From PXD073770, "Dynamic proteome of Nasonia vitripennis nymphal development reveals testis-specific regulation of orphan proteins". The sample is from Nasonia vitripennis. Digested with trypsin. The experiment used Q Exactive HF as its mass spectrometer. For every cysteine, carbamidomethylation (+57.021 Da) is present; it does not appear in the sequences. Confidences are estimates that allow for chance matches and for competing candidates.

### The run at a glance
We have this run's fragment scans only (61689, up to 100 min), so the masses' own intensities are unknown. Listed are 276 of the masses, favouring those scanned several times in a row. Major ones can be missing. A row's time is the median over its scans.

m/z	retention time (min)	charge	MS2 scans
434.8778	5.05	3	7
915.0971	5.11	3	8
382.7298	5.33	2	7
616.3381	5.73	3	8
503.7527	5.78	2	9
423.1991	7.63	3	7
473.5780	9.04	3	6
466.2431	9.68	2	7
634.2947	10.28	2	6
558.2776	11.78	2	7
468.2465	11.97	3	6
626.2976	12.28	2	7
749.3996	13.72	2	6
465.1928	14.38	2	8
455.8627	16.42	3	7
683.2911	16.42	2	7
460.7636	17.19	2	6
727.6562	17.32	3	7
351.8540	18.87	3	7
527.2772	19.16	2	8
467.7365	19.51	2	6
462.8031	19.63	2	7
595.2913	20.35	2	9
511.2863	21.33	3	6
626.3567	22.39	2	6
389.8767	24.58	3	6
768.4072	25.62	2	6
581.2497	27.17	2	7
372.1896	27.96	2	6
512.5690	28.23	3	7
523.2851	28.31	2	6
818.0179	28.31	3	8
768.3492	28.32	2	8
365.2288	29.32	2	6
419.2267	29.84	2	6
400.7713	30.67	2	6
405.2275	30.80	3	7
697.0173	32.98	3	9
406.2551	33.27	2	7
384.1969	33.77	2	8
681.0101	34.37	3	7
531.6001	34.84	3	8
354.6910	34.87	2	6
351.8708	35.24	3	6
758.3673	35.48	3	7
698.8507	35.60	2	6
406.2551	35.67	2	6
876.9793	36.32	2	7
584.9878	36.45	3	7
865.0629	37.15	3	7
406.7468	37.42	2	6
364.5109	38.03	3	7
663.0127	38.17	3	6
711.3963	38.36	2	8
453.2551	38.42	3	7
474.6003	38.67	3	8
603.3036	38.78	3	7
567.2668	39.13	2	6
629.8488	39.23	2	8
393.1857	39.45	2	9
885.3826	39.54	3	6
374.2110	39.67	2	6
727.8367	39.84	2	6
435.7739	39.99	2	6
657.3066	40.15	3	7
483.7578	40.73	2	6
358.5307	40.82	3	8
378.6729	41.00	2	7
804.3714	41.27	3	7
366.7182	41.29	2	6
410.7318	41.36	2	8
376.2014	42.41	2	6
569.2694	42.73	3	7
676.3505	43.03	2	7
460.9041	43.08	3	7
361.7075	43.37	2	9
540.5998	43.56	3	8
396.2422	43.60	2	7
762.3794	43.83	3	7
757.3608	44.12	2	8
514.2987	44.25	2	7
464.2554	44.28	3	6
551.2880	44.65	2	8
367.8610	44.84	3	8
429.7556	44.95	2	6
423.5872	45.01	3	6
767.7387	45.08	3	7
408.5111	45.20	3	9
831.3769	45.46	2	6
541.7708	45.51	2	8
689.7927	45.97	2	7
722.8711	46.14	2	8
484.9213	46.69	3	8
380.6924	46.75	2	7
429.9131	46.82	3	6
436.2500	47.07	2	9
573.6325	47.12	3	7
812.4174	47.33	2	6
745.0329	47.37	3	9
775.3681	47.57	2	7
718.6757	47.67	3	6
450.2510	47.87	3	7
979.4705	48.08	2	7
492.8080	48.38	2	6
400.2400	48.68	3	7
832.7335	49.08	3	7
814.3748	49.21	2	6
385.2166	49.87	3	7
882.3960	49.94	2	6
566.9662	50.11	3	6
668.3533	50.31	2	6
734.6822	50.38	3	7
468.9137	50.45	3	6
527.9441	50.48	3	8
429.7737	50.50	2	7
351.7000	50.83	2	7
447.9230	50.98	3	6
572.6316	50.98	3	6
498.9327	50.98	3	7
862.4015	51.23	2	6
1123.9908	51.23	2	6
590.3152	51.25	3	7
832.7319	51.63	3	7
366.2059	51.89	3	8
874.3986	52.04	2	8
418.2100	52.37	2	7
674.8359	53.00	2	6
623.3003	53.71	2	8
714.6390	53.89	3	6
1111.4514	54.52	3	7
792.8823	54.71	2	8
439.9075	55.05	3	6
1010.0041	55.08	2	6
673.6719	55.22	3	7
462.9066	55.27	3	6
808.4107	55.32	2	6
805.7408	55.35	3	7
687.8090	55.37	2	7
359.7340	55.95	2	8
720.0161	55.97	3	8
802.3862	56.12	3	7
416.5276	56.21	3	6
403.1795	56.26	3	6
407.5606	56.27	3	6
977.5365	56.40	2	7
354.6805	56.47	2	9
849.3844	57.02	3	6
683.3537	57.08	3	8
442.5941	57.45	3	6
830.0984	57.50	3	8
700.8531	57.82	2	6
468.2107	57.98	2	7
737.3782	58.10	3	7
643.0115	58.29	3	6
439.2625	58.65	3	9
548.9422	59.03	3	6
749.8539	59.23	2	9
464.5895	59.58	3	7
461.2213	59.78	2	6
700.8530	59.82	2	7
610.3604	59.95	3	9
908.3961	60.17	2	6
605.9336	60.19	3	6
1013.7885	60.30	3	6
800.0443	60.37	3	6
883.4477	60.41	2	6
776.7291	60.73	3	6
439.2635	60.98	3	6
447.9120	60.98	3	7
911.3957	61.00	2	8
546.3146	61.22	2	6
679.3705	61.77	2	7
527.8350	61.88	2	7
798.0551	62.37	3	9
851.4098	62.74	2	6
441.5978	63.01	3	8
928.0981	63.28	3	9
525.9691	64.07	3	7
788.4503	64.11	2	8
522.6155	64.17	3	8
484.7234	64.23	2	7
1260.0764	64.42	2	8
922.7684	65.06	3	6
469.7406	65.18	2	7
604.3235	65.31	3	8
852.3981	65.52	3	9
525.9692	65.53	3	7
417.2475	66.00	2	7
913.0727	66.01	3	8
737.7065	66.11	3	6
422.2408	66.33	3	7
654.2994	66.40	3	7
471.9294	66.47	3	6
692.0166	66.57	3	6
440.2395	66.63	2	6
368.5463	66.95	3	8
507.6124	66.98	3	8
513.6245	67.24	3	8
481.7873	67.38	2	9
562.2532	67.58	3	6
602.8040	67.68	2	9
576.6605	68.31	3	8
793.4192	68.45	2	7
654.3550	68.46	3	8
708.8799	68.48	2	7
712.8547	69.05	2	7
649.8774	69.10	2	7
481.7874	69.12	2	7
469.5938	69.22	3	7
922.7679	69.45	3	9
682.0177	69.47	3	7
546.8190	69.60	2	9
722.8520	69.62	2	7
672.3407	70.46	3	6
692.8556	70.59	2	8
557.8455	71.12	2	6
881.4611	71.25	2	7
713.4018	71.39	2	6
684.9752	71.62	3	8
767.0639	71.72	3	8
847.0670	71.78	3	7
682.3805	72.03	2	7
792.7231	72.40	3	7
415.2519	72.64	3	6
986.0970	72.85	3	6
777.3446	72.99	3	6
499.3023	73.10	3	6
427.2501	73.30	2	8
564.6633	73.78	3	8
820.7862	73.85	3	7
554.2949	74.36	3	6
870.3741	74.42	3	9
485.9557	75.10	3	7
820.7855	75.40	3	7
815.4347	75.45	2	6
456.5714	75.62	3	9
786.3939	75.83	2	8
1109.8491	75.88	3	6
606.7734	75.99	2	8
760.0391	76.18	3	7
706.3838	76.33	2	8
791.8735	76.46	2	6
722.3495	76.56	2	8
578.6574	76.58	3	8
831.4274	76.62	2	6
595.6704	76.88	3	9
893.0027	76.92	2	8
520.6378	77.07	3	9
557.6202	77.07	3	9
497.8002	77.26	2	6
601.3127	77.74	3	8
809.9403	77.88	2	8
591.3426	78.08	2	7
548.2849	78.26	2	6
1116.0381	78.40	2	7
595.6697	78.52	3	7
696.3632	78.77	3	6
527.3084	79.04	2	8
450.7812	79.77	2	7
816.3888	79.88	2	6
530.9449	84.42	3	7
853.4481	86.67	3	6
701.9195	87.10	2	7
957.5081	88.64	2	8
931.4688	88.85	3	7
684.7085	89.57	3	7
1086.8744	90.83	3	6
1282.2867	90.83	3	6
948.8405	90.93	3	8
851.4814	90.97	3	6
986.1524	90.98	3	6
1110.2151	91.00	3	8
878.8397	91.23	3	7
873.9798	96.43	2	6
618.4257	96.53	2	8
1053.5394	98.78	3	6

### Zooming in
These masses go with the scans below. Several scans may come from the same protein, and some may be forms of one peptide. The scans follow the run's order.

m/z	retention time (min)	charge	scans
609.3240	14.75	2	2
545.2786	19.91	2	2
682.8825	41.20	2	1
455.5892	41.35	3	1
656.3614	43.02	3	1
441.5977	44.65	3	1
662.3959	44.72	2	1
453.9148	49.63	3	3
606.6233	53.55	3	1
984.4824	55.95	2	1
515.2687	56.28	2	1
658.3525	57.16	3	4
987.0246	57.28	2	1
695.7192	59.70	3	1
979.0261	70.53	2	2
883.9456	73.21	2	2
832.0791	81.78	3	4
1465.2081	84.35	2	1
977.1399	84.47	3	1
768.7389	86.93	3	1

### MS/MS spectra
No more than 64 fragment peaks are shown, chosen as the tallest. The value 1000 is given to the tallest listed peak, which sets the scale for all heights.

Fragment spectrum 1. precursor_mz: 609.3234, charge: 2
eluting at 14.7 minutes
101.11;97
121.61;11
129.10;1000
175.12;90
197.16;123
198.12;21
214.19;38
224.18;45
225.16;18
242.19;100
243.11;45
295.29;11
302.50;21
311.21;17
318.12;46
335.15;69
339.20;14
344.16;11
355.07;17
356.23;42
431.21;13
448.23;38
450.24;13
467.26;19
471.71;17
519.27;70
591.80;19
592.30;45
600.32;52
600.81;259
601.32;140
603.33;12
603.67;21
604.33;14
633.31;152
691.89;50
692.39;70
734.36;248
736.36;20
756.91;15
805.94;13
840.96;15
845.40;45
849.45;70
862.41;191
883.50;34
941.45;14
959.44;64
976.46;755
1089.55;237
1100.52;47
Proposed peptides:
- KINQTNAICR, probability 0.99
Explained peaks:
a1: 101.11
y1: 175.12
a2: 214.19
b2-H2O: 224.18
b2-NH3: 225.16
b2: 242.19
internal NQ: 243.11
y2-NH3: 318.12
y2: 335.15
b3-NH3: 339.20
internal NQT: 344.16
b3: 356.23
y3-NH3: 431.21
y3: 448.23
b4-NH3: 467.26
y4: 519.27
precursor-H2O²⁺: 600.32
precursor-NH3²⁺: 600.81
y5: 633.31
y6: 734.36
y7: 862.41
b8: 883.50
y8-NH3: 959.44
y8: 976.46
y9: 1089.55

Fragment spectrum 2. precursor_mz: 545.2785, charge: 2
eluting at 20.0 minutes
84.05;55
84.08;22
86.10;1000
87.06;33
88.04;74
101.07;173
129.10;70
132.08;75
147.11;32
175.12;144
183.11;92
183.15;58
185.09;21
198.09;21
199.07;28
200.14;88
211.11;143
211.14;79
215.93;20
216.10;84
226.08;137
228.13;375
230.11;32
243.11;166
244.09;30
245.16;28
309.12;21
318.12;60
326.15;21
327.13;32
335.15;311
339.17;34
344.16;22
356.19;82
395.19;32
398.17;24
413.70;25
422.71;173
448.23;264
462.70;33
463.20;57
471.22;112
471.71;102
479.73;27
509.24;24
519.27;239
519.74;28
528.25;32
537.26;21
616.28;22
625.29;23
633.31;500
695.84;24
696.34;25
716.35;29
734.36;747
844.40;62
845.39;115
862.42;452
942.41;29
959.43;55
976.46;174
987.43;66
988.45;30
Compared with scan 1, this peptide measures about 128.09 Da lighter. The peaks in common include that scan's y1, y2, y3, y4, y5, y6, y7 and y8. Moved by the same mass: scan 1's b3 to 228.13 (b2 here).
Proposed peptides:
- INQTNAICR, probability 0.99
Explained peaks:
Imm-Q-NH3: 84.05
Imm-L/I: 86.10
Imm-N: 87.06
Imm-Q: 101.07
y1: 175.12
internal TN-H2O: 198.09
a2: 200.14
b2-NH3: 211.11
internal TN: 216.10
b2: 228.13
internal QT: 230.11
internal NQ: 243.11
y2-NH3: 318.12
internal NQT-H2O: 326.15
y2: 335.15
b3-NH3: 339.17
internal NQT: 344.16
b3: 356.19
y7-H2O²⁺: 422.71
y3: 448.23
y8-H2O²⁺: 479.73
y4: 519.27
y5-NH3: 616.28
b6-NH3: 625.29
y5: 633.31
y6-H2O: 716.35
y6: 734.36
y7-H2O: 844.40
y7-NH3: 845.39
y7: 862.42
y8-NH3: 959.43
y8: 976.46

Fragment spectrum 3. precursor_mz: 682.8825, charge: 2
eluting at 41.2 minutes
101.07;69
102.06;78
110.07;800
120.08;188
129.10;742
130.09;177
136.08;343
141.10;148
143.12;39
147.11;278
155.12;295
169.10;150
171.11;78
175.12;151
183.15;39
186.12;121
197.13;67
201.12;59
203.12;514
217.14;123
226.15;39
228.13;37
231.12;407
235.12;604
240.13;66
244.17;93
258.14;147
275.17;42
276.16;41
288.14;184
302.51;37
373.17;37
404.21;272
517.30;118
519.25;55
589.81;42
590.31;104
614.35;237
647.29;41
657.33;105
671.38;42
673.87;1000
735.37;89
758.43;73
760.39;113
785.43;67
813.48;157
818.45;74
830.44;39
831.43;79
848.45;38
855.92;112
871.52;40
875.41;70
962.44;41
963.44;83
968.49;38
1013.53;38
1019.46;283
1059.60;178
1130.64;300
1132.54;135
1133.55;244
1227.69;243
Proposed peptides:
- HPASTLQILGAEK, probability 0.99
Explained peaks:
Imm-Q: 101.07
Imm-E: 102.06
Imm-H: 110.07
y1-H2O: 129.10
y1-NH3: 130.09
internal PA-CO: 141.10
internal LG-CO: 143.12
y1: 147.11
internal PA: 169.10
internal LG: 171.11
b2: 235.12
y2-H2O: 258.14
y2: 276.16
b3-H2O: 288.14
y4: 404.21
y5: 517.30
y12²⁺: 614.35
precursor-H2O²⁺: 673.87
b7: 735.37
y7: 758.43
b8-H2O: 830.44
b8-NH3: 831.43
b8: 848.45
y8: 871.52
y10: 1059.60
y11: 1130.64
y12: 1227.69
Another precursor seems to contribute: VMIGSDLQDEQK (2+, m/z 681.83): b2 231.12, y2 275.17, y5 647.29, y7 875.41, y8 962.44, y9 1019.46

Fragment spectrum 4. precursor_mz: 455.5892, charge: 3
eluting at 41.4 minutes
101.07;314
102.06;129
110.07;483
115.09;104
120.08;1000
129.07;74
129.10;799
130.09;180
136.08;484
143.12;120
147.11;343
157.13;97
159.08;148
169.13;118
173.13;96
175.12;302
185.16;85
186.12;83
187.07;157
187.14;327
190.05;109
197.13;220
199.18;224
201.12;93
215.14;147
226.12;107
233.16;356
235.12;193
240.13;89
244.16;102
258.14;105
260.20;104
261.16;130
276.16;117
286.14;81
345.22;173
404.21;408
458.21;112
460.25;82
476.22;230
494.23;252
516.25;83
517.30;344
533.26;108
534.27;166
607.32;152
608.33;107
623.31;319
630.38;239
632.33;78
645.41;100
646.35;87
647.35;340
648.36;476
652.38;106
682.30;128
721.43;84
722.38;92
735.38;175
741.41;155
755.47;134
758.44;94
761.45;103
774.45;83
Same neutral mass as scan 3, in a different charge state and at about the same time. Recurring here: that scan's b2, b7, y1, y2, y4, y5 and y7.
Proposed peptides:
- HPASTLQILGAEK, probability 0.99
Explained peaks:
Imm-Q: 101.07
Imm-E: 102.06
Imm-H: 110.07
y1-H2O: 129.10
y1-NH3: 130.09
y1: 147.11
b2: 235.12
y2-H2O: 258.14
y2: 276.16
y4: 404.21
b5-H2O: 476.22
b5: 494.23
y5: 517.30
b6: 607.32
y6: 630.38
b7: 735.38
y7-NH3: 741.41
y7: 758.44
Another precursor seems to contribute: DAVYDGLR (2+, m/z 454.73): y1 175.12, b2 187.07, b3 286.14, y4 460.25, y5 623.31, y6 722.38

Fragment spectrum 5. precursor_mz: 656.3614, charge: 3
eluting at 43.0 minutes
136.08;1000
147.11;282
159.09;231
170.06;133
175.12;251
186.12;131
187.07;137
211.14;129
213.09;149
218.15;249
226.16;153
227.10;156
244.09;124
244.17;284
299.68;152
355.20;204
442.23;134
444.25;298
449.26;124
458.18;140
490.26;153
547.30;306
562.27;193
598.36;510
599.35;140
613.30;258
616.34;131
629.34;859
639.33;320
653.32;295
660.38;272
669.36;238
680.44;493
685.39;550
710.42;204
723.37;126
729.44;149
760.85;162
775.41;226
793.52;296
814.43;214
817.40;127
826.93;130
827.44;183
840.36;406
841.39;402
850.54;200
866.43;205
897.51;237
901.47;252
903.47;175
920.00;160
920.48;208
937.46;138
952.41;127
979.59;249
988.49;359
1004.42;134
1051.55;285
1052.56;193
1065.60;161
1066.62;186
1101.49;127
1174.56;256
Proposed peptides:
- KPLIEVIGESSESPEKPK, probability 0.99
Explained peaks:
y1: 147.11
b4-NH3²⁺: 218.15
b2: 226.16
y2: 244.17
y5²⁺: 299.68
internal PEK: 355.20
y8-H2O²⁺: 442.23
y5: 598.36
b6: 680.44
y6: 685.39
b7: 793.52
y7: 814.43
b8: 850.54
y8: 901.47
y17²⁺: 920.00
b9: 979.59
y9: 988.49
b10: 1066.62
y11: 1174.56

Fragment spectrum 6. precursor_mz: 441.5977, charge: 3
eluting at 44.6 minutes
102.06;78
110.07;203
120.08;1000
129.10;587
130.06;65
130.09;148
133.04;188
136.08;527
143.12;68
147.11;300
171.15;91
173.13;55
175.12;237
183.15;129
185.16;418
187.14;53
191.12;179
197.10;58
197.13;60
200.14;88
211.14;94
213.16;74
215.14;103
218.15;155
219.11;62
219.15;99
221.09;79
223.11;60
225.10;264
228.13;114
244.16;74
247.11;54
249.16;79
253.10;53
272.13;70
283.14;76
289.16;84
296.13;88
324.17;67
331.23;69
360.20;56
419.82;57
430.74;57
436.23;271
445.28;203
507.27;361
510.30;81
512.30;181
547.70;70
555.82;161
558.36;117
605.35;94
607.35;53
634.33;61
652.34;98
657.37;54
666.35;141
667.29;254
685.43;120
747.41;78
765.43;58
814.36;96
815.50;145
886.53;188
Proposed peptides:
- LVSHAGSLINLAK, probability 0.99
Explained peaks:
Imm-H: 110.07
y1-H2O: 129.10
y1-NH3: 130.09
y1: 147.11
a2: 185.16
y2-H2O: 200.14
b2: 213.16
y2: 218.15
internal SHA: 296.13
y3: 331.23
y4: 445.28
y10²⁺: 512.30
y11²⁺: 555.82
y5: 558.36
y12²⁺: 605.35
b7-H2O: 634.33
b7: 652.34
b8-H2O: 747.41
b8: 765.43
y8: 815.50
y9: 886.53
Another precursor seems to contribute: NGKPLFCAFNR (3+, m/z 441.89): y1 175.12, y2 289.16, y3 436.23, y4 507.27, b5 510.30, b6 657.37, y6 814.36

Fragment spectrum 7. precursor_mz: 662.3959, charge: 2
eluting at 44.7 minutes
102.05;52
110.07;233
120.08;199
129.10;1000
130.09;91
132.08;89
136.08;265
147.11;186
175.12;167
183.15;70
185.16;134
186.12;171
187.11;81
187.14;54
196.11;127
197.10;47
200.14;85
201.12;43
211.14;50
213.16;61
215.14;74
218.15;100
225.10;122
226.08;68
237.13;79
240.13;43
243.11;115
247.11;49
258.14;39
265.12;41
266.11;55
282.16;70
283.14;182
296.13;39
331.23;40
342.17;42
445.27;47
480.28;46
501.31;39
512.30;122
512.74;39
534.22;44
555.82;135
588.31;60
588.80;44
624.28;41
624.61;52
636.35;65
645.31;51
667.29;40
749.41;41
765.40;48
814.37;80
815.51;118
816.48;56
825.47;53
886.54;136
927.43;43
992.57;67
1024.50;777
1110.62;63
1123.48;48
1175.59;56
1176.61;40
Proposed peptides:
- LVSHAGSLINLAK via the M+1 peak, probability 0.99
Explained peaks:
Imm-H: 110.07
y1-H2O: 129.10
y1-NH3: 130.09
y1: 147.11
a2: 185.16
y2-H2O: 200.14
y2-NH3: 201.12
b2: 213.16
y2: 218.15
y3: 331.23
y4: 445.27
y10²⁺: 512.30
y11²⁺: 555.82
y8: 815.51
y9: 886.54
b10: 992.57
y11: 1110.62

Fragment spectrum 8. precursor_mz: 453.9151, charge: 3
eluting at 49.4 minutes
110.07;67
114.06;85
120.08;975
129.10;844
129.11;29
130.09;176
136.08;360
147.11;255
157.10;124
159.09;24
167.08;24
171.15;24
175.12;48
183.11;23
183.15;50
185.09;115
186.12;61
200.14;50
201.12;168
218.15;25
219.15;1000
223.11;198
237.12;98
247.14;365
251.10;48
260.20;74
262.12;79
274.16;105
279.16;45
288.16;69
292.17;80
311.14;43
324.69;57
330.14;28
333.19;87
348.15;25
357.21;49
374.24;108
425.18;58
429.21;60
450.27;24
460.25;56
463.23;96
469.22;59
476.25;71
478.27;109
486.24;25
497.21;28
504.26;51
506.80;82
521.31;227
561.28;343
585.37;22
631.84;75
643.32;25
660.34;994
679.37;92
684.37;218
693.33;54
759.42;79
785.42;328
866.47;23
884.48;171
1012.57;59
Proposed peptides:
- PSYKVTYFNIK, probability 0.99
Explained peaks:
Imm-F: 120.08
y1-H2O: 129.10
y1-NH3: 130.09
Imm-Y: 136.08
y1: 147.11
a2: 157.10
b2-H2O: 167.08
b2: 185.09
y2: 260.20
b5-H2O²⁺: 279.16
b5²⁺: 288.16
b3-H2O: 330.14
b3: 348.15
y3-NH3: 357.21
y3: 374.24
internal YFN: 425.18
b4: 476.25
internal SYKV: 478.27
y8²⁺: 506.80
y4: 521.31
y10²⁺: 631.84
y5: 684.37
y6: 785.42
y7-H2O: 866.47
y7: 884.48
y8: 1012.57

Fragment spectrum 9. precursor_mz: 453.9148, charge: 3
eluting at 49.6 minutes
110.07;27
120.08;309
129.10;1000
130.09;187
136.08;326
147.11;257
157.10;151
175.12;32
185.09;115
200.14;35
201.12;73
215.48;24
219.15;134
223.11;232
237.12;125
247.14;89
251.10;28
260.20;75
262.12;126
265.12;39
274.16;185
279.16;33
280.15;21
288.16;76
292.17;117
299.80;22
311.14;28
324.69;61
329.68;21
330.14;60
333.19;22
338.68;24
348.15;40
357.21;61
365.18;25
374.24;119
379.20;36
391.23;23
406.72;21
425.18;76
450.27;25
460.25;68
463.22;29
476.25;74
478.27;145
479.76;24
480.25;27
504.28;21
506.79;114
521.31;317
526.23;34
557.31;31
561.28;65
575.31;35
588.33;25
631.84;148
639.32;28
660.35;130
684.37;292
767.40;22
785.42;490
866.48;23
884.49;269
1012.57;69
Same precursor as scan 8 and at about the same time. The peaks in common include scan 8's y3, y4, y5, y6, y7, y8, y8²⁺ and y10²⁺.
Proposed peptides:
- PSYKVTYFNIK, probability 0.99
Explained peaks:
Imm-F: 120.08
y1-H2O: 129.10
y1-NH3: 130.09
Imm-Y: 136.08
y1: 147.11
a2: 157.10
b2: 185.09
internal VT: 201.12
internal SY-CO: 223.11
internal TY-CO: 237.12
internal SY: 251.10
y2: 260.20
internal FN: 262.12
internal TY: 265.12
b5-H2O²⁺: 279.16
b5²⁺: 288.16
internal YK: 292.17
internal YF: 311.14
b6-H2O²⁺: 329.68
b3-H2O: 330.14
b6²⁺: 338.68
b3: 348.15
y3-NH3: 357.21
y3: 374.24
internal SYK: 379.20
internal YKV: 391.23
internal YFN: 425.18
b4: 476.25
internal SYKV: 478.27
y4-NH3: 504.28
y8²⁺: 506.79
y4: 521.31
internal TYFN: 526.23
b5-H2O: 557.31
b5: 575.31
y9²⁺: 588.33
y10²⁺: 631.84
y5: 684.37
y6-H2O: 767.40
y6: 785.42
y7-H2O: 866.48
y7: 884.49
y8: 1012.57

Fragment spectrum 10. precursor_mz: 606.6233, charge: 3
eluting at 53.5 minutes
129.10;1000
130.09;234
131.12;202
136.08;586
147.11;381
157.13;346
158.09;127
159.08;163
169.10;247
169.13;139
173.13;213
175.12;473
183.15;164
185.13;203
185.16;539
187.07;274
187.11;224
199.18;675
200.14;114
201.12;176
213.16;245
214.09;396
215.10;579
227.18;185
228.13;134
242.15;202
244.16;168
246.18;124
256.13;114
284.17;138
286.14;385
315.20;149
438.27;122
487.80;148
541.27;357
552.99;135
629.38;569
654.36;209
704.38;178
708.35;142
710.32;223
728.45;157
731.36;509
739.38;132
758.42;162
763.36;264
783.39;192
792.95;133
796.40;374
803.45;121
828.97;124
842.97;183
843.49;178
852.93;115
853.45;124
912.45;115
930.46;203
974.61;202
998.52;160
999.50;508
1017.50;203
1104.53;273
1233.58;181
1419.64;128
Proposed peptides:
- VDALGEESSFELGAEHK, probability 0.99
Explained peaks:
y1-H2O: 129.10
y1-NH3: 130.09
y1: 147.11
a2: 187.11
b2: 215.10
internal ALG: 242.15
y2: 284.17
b3: 286.14
y5: 541.27
y6: 654.36
y13²⁺: 710.32
y7: 783.39
y8-H2O: 912.45
y8: 930.46
y9-H2O: 999.50
y9: 1017.50
y10: 1104.53
y11: 1233.58
y13: 1419.64

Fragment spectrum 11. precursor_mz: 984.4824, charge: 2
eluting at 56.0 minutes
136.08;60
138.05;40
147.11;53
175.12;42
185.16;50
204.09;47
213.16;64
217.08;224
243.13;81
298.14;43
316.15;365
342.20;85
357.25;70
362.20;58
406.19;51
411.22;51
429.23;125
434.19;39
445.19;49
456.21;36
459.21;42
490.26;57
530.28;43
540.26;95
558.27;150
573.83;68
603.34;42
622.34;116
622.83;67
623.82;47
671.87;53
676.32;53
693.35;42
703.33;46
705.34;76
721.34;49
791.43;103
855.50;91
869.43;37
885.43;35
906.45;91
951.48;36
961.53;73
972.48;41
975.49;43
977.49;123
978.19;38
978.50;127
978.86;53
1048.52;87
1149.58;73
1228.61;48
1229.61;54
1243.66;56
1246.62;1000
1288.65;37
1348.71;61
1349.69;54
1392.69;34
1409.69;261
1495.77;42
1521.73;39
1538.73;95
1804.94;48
Proposed peptides:
- SEVLEYPTAADSTLQSQK via the M+1 peak, probability 0.99
Explained peaks:
Imm-Y: 136.08
y1: 147.11
internal VL-CO: 185.16
internal VL: 213.16
b2: 217.08
internal LE: 243.13
b3-H2O: 298.14
b3: 316.15
internal EVL: 342.20
y3: 362.20
internal LEY: 406.19
b4-H2O: 411.22
b4: 429.23
internal PTAAD: 456.21
y4: 490.26
a5: 530.28
b5-H2O: 540.26
b5: 558.27
y5: 603.34
y12²⁺: 623.82
a6: 693.35
b6-H2O: 703.33
y13²⁺: 705.34
b6: 721.34
y7: 791.43
y8: 906.45
y9: 977.49
y10: 1048.52
y11: 1149.58
y12-H2O: 1228.61
y12-NH3: 1229.61
y12: 1246.62
y13: 1409.69
y14: 1538.73

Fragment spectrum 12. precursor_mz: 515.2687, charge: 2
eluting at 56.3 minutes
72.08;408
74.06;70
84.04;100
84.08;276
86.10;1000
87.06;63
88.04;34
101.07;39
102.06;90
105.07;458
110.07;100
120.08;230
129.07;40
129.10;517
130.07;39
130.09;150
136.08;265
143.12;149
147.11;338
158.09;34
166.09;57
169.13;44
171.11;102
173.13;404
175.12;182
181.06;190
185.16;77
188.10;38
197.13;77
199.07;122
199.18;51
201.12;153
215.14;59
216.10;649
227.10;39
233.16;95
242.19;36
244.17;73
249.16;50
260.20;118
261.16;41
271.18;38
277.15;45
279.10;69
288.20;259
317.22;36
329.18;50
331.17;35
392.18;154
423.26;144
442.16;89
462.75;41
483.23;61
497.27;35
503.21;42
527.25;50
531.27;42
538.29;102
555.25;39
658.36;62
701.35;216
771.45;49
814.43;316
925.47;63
Proposed peptides:
- SQLYDYLK, probability 0.99
Explained peaks:
Imm-Q-NH3: 84.04
Imm-K-NH3: 84.08
Imm-L/I: 86.10
Imm-D: 88.04
Imm-Q: 101.07
y1-H2O: 129.10
y1-NH3: 130.09
Imm-Y: 136.08
y1: 147.11
a2: 188.10
b2-NH3: 199.07
b2: 216.10
y2-H2O: 242.19
y2: 260.20
b3: 329.18
internal LYD: 392.18
y3: 423.26
internal YDY: 442.16
y7-H2O²⁺: 462.75
y4: 538.29
internal LYDY: 555.25
y5: 701.35
y6: 814.43
y7-NH3: 925.47

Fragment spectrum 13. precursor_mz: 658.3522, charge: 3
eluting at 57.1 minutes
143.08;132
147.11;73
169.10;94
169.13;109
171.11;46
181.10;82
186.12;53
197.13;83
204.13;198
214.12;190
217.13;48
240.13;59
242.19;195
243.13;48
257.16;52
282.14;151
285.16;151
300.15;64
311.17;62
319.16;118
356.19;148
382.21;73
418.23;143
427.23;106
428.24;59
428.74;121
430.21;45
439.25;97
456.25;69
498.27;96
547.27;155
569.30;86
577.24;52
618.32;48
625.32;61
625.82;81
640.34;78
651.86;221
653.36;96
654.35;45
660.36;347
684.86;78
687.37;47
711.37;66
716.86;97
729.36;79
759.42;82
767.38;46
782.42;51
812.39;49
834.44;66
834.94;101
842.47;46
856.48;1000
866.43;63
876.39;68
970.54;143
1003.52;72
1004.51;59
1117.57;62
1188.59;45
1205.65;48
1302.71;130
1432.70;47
Proposed peptides:
- IKPTTPFGQM[Oxidation]PVLEVDGK, probability 0.99
Explained peaks:
y1: 147.11
internal PV-CO: 169.13
y2-H2O: 186.12
internal PV: 197.13
y2: 204.13
b2: 242.19
internal LE: 243.13
internal PTT-H2O: 282.14
internal PTT: 300.15
y3: 319.16
y4: 418.23
y8²⁺: 428.74
internal PFGQ: 430.21
internal PVLE: 439.25
y5: 547.27
internal PFGQM[Oxidation]: 577.24
y6: 660.36
y13-CH4SO²⁺: 684.86
y13²⁺: 716.86
y7: 759.42
y14²⁺: 767.38
y16-CH4SO²⁺: 834.44
y16-CH4SO²⁺ M+1: 834.94
b8: 842.47
y8: 856.48
y16²⁺: 866.43
b9: 970.54
y9: 1003.52
b10: 1117.57
y11: 1188.59
y13: 1432.70

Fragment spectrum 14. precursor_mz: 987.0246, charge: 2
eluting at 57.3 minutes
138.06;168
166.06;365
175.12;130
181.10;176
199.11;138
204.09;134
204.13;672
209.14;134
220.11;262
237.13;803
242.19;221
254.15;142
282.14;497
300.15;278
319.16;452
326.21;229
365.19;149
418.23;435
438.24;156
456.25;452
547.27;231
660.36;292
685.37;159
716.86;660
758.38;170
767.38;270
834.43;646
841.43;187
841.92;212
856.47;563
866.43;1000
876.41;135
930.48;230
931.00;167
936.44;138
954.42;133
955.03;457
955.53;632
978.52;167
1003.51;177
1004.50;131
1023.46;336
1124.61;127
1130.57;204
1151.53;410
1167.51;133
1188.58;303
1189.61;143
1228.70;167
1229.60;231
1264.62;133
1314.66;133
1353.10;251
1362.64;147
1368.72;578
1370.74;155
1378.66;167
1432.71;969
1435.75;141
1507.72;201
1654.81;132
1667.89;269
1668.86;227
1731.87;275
Same neutral mass as scan 13, at another charge and at about the same time. Recurring here: scan 13's y6, y8, y9, y11, y13, y13²⁺, y14²⁺ and y16²⁺.
Proposed peptides:
- IKPTTPFGQM[Oxidation]PVLEVDGK, probability 0.99
Explained peaks:
y2: 204.13
b2: 242.19
internal PTT-H2O: 282.14
internal PTT: 300.15
y3: 319.16
y4: 418.23
y5: 547.27
y6: 660.36
y13²⁺: 716.86
y14-H2O²⁺: 758.38
y14²⁺: 767.38
y16-CH4SO²⁺: 834.43
y8: 856.47
y16²⁺: 866.43
y17²⁺: 930.48
precursor-CH4SO²⁺: 955.03
precursor-CH4SO²⁺ M+1: 955.53
precursor-NH3²⁺: 978.52
y9: 1003.51
y11: 1188.58
y13-CH4SO: 1368.72
y13: 1432.71
y16: 1731.87

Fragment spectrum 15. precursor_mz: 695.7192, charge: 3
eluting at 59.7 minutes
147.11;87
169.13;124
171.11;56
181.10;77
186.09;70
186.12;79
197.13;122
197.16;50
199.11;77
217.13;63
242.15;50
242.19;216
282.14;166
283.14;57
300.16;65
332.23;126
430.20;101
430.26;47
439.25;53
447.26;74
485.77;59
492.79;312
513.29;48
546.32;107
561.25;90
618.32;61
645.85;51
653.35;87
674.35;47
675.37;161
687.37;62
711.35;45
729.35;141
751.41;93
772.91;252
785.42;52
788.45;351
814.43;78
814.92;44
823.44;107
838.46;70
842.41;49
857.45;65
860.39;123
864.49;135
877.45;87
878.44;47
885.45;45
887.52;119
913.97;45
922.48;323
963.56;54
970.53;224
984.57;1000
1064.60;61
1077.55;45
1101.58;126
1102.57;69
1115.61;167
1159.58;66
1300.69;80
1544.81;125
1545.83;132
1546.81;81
Relative to scan 13, this peptide measures about 112.10 Da heavier. The peaks in common include scan 13's b2, b9 and y1. Moved by the same mass, divided by the ion's charge: that scan's y9 to 1115.61 (y10 here), y11 to 1300.69 (y12 here), y13 to 1544.81 (y14 here), y13²⁺ to 772.91 (y14²⁺ here), y14²⁺ to 823.44 (y15²⁺ here).
Proposed peptides:
- IKPTTPFGQMPVLEVDGKK, probability 0.99
Explained peaks:
y1: 147.11
internal PV-CO: 169.13
internal PT-CO: 171.11
internal PT-H2O: 181.10
internal GQ: 186.09
internal GK: 186.12
internal PV: 197.13
internal PT: 199.11
b2: 242.19
internal PTT-H2O: 282.14
internal PTT: 300.16
y3: 332.23
internal PVLE: 439.25
y4: 447.26
b9²⁺: 485.77
y9²⁺: 492.79
y5: 546.32
internal PFGQM: 561.25
internal PVLEVD: 653.35
y6: 675.37
y14²⁺: 772.91
y7: 788.45
y15-H2O²⁺: 814.43
y15-NH3²⁺: 814.92
y15²⁺: 823.44
b16²⁺: 877.45
y8: 887.52
y17-NH3²⁺: 913.97
y17²⁺: 922.48
b9: 970.53
y9: 984.57
b10: 1101.58
y10: 1115.61
y12: 1300.69
y14: 1544.81

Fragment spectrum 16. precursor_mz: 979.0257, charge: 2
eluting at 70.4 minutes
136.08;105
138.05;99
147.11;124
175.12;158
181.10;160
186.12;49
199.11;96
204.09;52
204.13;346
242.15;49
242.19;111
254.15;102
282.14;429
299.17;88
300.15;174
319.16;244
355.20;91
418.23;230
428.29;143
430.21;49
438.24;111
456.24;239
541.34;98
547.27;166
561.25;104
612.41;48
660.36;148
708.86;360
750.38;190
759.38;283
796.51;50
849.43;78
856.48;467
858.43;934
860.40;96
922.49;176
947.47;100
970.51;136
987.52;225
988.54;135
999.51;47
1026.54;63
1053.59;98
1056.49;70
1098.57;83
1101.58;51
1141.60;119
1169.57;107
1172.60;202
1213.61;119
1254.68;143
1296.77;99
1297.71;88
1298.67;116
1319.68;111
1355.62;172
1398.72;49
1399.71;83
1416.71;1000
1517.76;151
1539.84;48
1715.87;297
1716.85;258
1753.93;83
Relative to scan 14, the neutral mass is about 16.00 Da lighter. The peaks in common include that scan's b2, y2, y3, y4, y5, y6 and y8. Shifted by that mass, divided by the ion's charge: that scan's y9 to 987.52, y11 to 1172.60, y13 to 1416.71, y13²⁺ to 708.86, y14²⁺ to 759.38.
Proposed peptides:
- IKPTTPFGQMPVLEVDGK, probability 0.99
Explained peaks:
y1: 147.11
internal PT-H2O: 181.10
y2-H2O: 186.12
internal PT: 199.11
y2: 204.13
b2: 242.19
internal PTT-H2O: 282.14
internal PTT: 300.15
y3: 319.16
y4: 418.23
internal PFGQ: 430.21
b5: 541.34
y5: 547.27
internal PFGQM: 561.25
y6: 660.36
y13²⁺: 708.86
y14-H2O²⁺: 750.38
y14²⁺: 759.38
y16-H2O²⁺: 849.43
y8: 856.48
y16²⁺: 858.43
y17²⁺: 922.49
precursor-NH3²⁺: 970.51
y9: 987.52
y10-NH3: 1098.57
b10: 1101.58
y11: 1172.60
b12: 1297.71
y12: 1319.68
y13-H2O: 1398.72
y13-NH3: 1399.71
y13: 1416.71
y14: 1517.76
b14: 1539.84
y16: 1715.87
b16: 1753.93

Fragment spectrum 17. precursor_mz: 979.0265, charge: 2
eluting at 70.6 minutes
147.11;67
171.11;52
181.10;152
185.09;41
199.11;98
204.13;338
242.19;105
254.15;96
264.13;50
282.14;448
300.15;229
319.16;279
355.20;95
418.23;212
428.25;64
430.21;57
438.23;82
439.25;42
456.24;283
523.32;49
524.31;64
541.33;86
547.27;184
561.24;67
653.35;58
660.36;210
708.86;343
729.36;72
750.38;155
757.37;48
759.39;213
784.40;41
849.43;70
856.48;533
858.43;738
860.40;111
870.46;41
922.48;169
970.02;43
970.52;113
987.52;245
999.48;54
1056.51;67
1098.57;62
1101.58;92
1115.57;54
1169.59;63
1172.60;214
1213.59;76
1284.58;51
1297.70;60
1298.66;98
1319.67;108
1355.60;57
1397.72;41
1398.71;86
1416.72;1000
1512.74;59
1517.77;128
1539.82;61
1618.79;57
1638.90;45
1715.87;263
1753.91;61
Same precursor as scan 16 and at about the same time. Recurring here: that scan's y12, y13, y13²⁺, y14, y14²⁺, y16, y16²⁺ and y17²⁺.
Proposed peptides:
- IKPTTPFGQMPVLEVDGK, probability 0.99
Explained peaks:
y1: 147.11
internal PT-CO: 171.11
internal PT-H2O: 181.10
internal PT: 199.11
y2: 204.13
b2: 242.19
internal PTT-H2O: 282.14
internal PTT: 300.15
y3: 319.16
y4: 418.23
internal KPTT: 428.25
internal PFGQ: 430.21
internal PVLE: 439.25
b5-H2O: 523.32
b5-NH3: 524.31
b5: 541.33
y5: 547.27
internal PFGQM: 561.24
internal PVLEVD: 653.35
y6: 660.36
y13²⁺: 708.86
y14-H2O²⁺: 750.38
y14²⁺: 759.39
y16-H2O²⁺: 849.43
y8: 856.48
y16²⁺: 858.43
y17²⁺: 922.48
precursor-H2O²⁺: 970.02
y9: 987.52
b10: 1101.58
y10: 1115.57
y11: 1172.60
b12: 1297.70
y12: 1319.67
y13-H2O: 1398.71
y13: 1416.72
y14: 1517.77
b14: 1539.82
y15: 1618.79
b15: 1638.90
y16: 1715.87
b16: 1753.91

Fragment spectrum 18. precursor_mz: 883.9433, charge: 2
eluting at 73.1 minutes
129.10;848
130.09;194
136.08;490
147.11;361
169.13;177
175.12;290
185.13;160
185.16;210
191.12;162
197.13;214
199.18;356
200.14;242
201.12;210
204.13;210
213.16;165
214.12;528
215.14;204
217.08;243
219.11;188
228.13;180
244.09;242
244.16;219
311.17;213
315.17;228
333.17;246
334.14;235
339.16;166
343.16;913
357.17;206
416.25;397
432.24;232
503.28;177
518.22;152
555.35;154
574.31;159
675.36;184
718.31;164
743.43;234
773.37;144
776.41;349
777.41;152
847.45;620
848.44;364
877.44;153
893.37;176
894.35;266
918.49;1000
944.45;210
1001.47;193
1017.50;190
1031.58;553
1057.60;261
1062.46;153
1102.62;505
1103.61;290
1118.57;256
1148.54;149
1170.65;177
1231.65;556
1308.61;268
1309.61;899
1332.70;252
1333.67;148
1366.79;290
Proposed peptides:
- FADTTEALAATTAAVEGK, probability 0.99
Explained peaks:
y1-H2O: 129.10
y1-NH3: 130.09
y1: 147.11
a2: 191.12
y2: 204.13
b2: 219.11
y3-H2O: 315.17
y3: 333.17
b3: 334.14
internal AVEG: 357.17
y4: 432.24
y5: 503.28
b5-H2O: 518.22
y6: 574.31
y7: 675.36
b7-H2O: 718.31
y8: 776.41
y9: 847.45
y10: 918.49
y11: 1031.58
y12: 1102.62
y13: 1231.65
y14: 1332.70

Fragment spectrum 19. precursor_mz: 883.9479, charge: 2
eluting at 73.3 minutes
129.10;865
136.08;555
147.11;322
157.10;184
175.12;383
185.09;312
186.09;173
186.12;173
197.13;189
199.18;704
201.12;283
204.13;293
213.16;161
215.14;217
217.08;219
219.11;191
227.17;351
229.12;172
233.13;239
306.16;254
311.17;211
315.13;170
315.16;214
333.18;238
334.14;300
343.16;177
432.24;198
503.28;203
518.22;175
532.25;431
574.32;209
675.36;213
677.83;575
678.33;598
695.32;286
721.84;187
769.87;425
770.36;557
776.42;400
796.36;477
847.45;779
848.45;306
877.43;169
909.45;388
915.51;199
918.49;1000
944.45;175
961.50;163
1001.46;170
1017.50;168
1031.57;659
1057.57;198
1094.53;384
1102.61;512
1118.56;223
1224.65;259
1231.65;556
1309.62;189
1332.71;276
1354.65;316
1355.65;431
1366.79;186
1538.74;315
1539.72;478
Same precursor as scan 18 and at about the same time. The peaks in common include scan 18's y7, y8, y9, y10, y11, y12, y13 and y14.
Proposed peptides:
- FADTTEALAATTAAVEGK, probability 0.99
Explained peaks:
y1-H2O: 129.10
y1: 147.11
y2-H2O: 186.12
y2: 204.13
b2: 219.11
y3-H2O: 315.16
y3: 333.18
b3: 334.14
y4: 432.24
y5: 503.28
b5-H2O: 518.22
y6: 574.32
y7: 675.36
y8: 776.42
y9: 847.45
y10: 918.49
y11: 1031.57
y12: 1102.61
y13: 1231.65
y14: 1332.71

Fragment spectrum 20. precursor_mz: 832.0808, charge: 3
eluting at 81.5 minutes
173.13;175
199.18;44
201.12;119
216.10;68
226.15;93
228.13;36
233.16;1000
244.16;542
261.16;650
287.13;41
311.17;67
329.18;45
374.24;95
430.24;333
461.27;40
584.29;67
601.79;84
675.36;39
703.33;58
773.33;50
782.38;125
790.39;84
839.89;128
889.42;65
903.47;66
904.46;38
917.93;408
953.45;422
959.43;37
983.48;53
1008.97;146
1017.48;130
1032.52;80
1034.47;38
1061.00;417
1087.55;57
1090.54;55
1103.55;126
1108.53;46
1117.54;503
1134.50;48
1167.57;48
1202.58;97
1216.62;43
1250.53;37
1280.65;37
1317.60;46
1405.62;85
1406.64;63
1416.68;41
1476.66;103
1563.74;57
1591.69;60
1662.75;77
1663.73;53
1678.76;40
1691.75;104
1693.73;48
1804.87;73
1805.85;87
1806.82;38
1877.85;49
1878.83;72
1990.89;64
Proposed peptides:
- FILSQAGVDFVDDRVESADWPK, probability 0.99
Explained peaks:
internal LS-CO: 173.13
internal LS: 201.12
internal SQ: 216.10
y2-H2O: 226.15
internal AGV: 228.13
a2: 233.16
y2: 244.16
b2: 261.16
internal SQA: 287.13
internal LSQ-H2O: 311.17
internal LSQ: 329.18
b3: 374.24
y3: 430.24
b4: 461.27
y10²⁺: 601.79
y6: 703.33
y13²⁺: 782.38
y14²⁺: 839.89
y15²⁺: 889.42
y16²⁺: 917.93
y17²⁺: 953.45
y18-NH3²⁺: 1008.97
y18²⁺: 1017.48
y19²⁺: 1061.00
y9: 1087.55
y20-H2O²⁺: 1108.53
y20²⁺: 1117.54
y10: 1202.58
y11: 1317.60
y12: 1416.68
y13: 1563.74
y14: 1678.76
Another precursor seems to contribute: TPGLNRQEDGVLIAEIDLNLCR (3+, m/z 832.77): y5 675.36, y6 790.39, y7 903.47, y8 1032.52, y9 1103.55, b11 1167.57, y10 1216.62, b12 1280.65

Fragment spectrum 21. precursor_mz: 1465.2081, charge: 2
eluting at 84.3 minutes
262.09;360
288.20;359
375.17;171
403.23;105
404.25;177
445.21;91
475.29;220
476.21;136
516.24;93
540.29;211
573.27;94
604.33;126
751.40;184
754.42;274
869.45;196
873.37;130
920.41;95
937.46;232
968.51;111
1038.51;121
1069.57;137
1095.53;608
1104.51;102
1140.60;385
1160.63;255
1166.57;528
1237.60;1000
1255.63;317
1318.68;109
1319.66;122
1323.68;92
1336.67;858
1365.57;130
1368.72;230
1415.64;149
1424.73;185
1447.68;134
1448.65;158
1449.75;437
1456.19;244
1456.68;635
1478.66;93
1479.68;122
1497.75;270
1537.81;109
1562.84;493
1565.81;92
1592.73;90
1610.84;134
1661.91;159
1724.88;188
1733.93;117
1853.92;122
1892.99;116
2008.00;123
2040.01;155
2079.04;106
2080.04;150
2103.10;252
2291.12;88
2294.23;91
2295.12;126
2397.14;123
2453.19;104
Proposed peptides:
- QYGLAGANDWENLEIDATVDTIHDLR, probability 0.99
Explained peaks:
y2: 288.20
y3: 403.23
b4-NH3: 445.21
b5-NH3: 516.24
y4: 540.29
b6-NH3: 573.27
y6: 754.42
y7: 869.45
b9-NH3: 873.37
y8: 968.51
y9: 1069.57
y10: 1140.60
y11: 1255.63
y12: 1368.72
precursor-H2O²⁺: 1456.19
precursor-NH3²⁺: 1456.68
y13: 1497.75
y14: 1610.84
y15: 1724.88
y16: 1853.92
y17: 2040.01
y21: 2397.14

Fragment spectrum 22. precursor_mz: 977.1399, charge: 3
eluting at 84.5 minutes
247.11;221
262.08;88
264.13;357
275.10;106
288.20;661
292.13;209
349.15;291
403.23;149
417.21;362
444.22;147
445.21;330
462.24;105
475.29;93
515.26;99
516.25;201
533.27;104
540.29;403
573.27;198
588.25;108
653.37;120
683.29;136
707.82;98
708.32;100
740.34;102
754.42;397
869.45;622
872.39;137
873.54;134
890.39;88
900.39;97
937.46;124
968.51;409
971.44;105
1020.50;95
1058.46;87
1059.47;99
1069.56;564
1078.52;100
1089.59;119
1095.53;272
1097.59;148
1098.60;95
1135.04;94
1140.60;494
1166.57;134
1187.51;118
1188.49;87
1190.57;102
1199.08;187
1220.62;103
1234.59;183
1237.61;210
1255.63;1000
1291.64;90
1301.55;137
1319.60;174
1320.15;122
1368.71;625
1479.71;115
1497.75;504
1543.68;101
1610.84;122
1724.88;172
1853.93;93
Same neutral mass as scan 21, in a different charge state and at about the same time. Recurring here: scan 21's y9, y10, y11, y12, y13, y14, y15 and y16.
Proposed peptides:
- QYGLAGANDWENLEIDATVDTIHDLR, probability 0.99
Explained peaks:
a2: 264.13
b2-NH3: 275.10
y2: 288.20
b2: 292.13
b3: 349.15
y3: 403.23
b4-H2O: 444.22
b4-NH3: 445.21
b4: 462.24
b5-H2O: 515.26
b5-NH3: 516.25
b5: 533.27
y4: 540.29
b6-NH3: 573.27
y5: 653.37
y6: 754.42
y7: 869.45
b9-H2O: 872.39
y8: 968.51
y17²⁺: 1020.50
y9: 1069.56
y19²⁺: 1135.04
y10: 1140.60
b11-H2O: 1187.51
b11-NH3: 1188.49
y21-NH3²⁺: 1190.57
y21²⁺: 1199.08
y22²⁺: 1234.59
y11-H2O: 1237.61
y11: 1255.63
b12-H2O: 1301.55
y12: 1368.71
y13: 1497.75
b14-H2O: 1543.68
y14: 1610.84
y15: 1724.88
y16: 1853.93

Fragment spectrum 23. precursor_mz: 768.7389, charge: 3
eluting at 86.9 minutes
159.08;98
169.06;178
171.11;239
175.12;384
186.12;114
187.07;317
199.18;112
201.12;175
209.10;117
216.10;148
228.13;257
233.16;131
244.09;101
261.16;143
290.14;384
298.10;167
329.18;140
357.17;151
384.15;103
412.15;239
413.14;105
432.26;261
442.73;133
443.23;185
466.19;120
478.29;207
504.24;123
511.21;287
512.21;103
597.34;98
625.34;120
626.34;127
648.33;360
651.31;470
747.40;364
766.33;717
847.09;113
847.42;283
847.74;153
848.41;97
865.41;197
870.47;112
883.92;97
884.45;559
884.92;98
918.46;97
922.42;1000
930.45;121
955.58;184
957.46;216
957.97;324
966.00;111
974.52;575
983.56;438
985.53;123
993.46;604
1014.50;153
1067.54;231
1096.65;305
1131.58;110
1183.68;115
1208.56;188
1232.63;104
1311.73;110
Proposed peptides:
- GLGEPIRFILSQAGVDFVDDR, probability 0.99
Explained peaks:
internal GE-CO: 159.08
internal GE-H2O: 169.06
b2: 171.11
y1: 175.12
internal GE: 187.07
internal LS: 201.12
internal SQ: 216.10
b3: 228.13
internal FI-CO: 233.16
internal FI: 261.16
y2: 290.14
a4: 329.18
b4: 357.17
y4: 504.24
y5: 651.31
y6: 766.33
y7: 865.41
b8: 870.47
y8: 922.42
y17-NH3²⁺: 966.00
y17²⁺: 974.52
b9: 983.56
y9: 993.46
y19²⁺: 1067.54
b10: 1096.65
b11: 1183.68
y11: 1208.56
b12: 1311.73

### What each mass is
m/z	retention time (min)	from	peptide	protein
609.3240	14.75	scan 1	KINQTNAICR	glutathione transferase (A0A7M7TEH3)
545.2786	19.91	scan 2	INQTNAICR	glutathione transferase (A0A7M7TEH3)
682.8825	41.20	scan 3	HPASTLQILGAEK	Nucleolar protein 58 (A0A7M7G379)
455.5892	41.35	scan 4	HPASTLQILGAEK	Nucleolar protein 58 (A0A7M7G379)
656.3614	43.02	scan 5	KPLIEVIGESSESPEKPK	Nucleolar protein 58 (A0A7M7G379)
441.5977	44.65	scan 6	LVSHAGSLINLAK	Nucleolar protein 58 (A0A7M7G379)
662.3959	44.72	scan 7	LVSHAGSLINLAK via the M+1 peak	Nucleolar protein 58 (A0A7M7G379)
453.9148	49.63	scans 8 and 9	PSYKVTYFNIK	glutathione transferase (A0A7M7TEH3)
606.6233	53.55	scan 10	VDALGEESSFELGAEHK	Nucleolar protein 58 (A0A7M7G379)
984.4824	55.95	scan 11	SEVLEYPTAADSTLQSQK via the M+1 peak	Nucleolar protein 58 (A0A7M7G379)
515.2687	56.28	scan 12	SQLYDYLK	Nucleolar protein 58 (A0A7M7G379)
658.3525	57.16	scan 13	IKPTTPFGQM[Oxidation]PVLEVDGK	glutathione transferase (A0A7M7TEH3)
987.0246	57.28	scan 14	IKPTTPFGQM[Oxidation]PVLEVDGK	glutathione transferase (A0A7M7TEH3)
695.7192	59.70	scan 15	IKPTTPFGQMPVLEVDGKK	glutathione transferase (A0A7M7TEH3)
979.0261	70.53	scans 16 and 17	IKPTTPFGQMPVLEVDGK	glutathione transferase (A0A7M7TEH3)
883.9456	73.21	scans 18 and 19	FADTTEALAATTAAVEGK	Nucleolar protein 58 (A0A7M7G379)
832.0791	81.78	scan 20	FILSQAGVDFVDDRVESADWPK	glutathione transferase (A0A7M7TEH3)
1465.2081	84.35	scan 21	QYGLAGANDWENLEIDATVDTIHDLR	glutathione transferase (A0A7M7TEH3)
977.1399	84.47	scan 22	QYGLAGANDWENLEIDATVDTIHDLR	glutathione transferase (A0A7M7TEH3)
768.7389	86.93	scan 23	GLGEPIRFILSQAGVDFVDDR	glutathione transferase (A0A7M7TEH3)

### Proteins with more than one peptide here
- Scans 1, 2, 8, 9, 13, 14, 15, 16, 17, 20, 21, 22 and 23: 8 peptides of glutathione transferase (100115470, A0A7M7TEH3). These scans cover residues 2-69 and 74-99 of its 202 residues.
- Scans 3, 4, 5, 6, 7, 10, 11, 12, 18 and 19: 7 peptides of Nucleolar protein 58 (100117102, A0A7M7G379). These scans cover residues 50-67, 269-276, 298-323, 372-388, 423-440 and 450-467 of its 572 residues.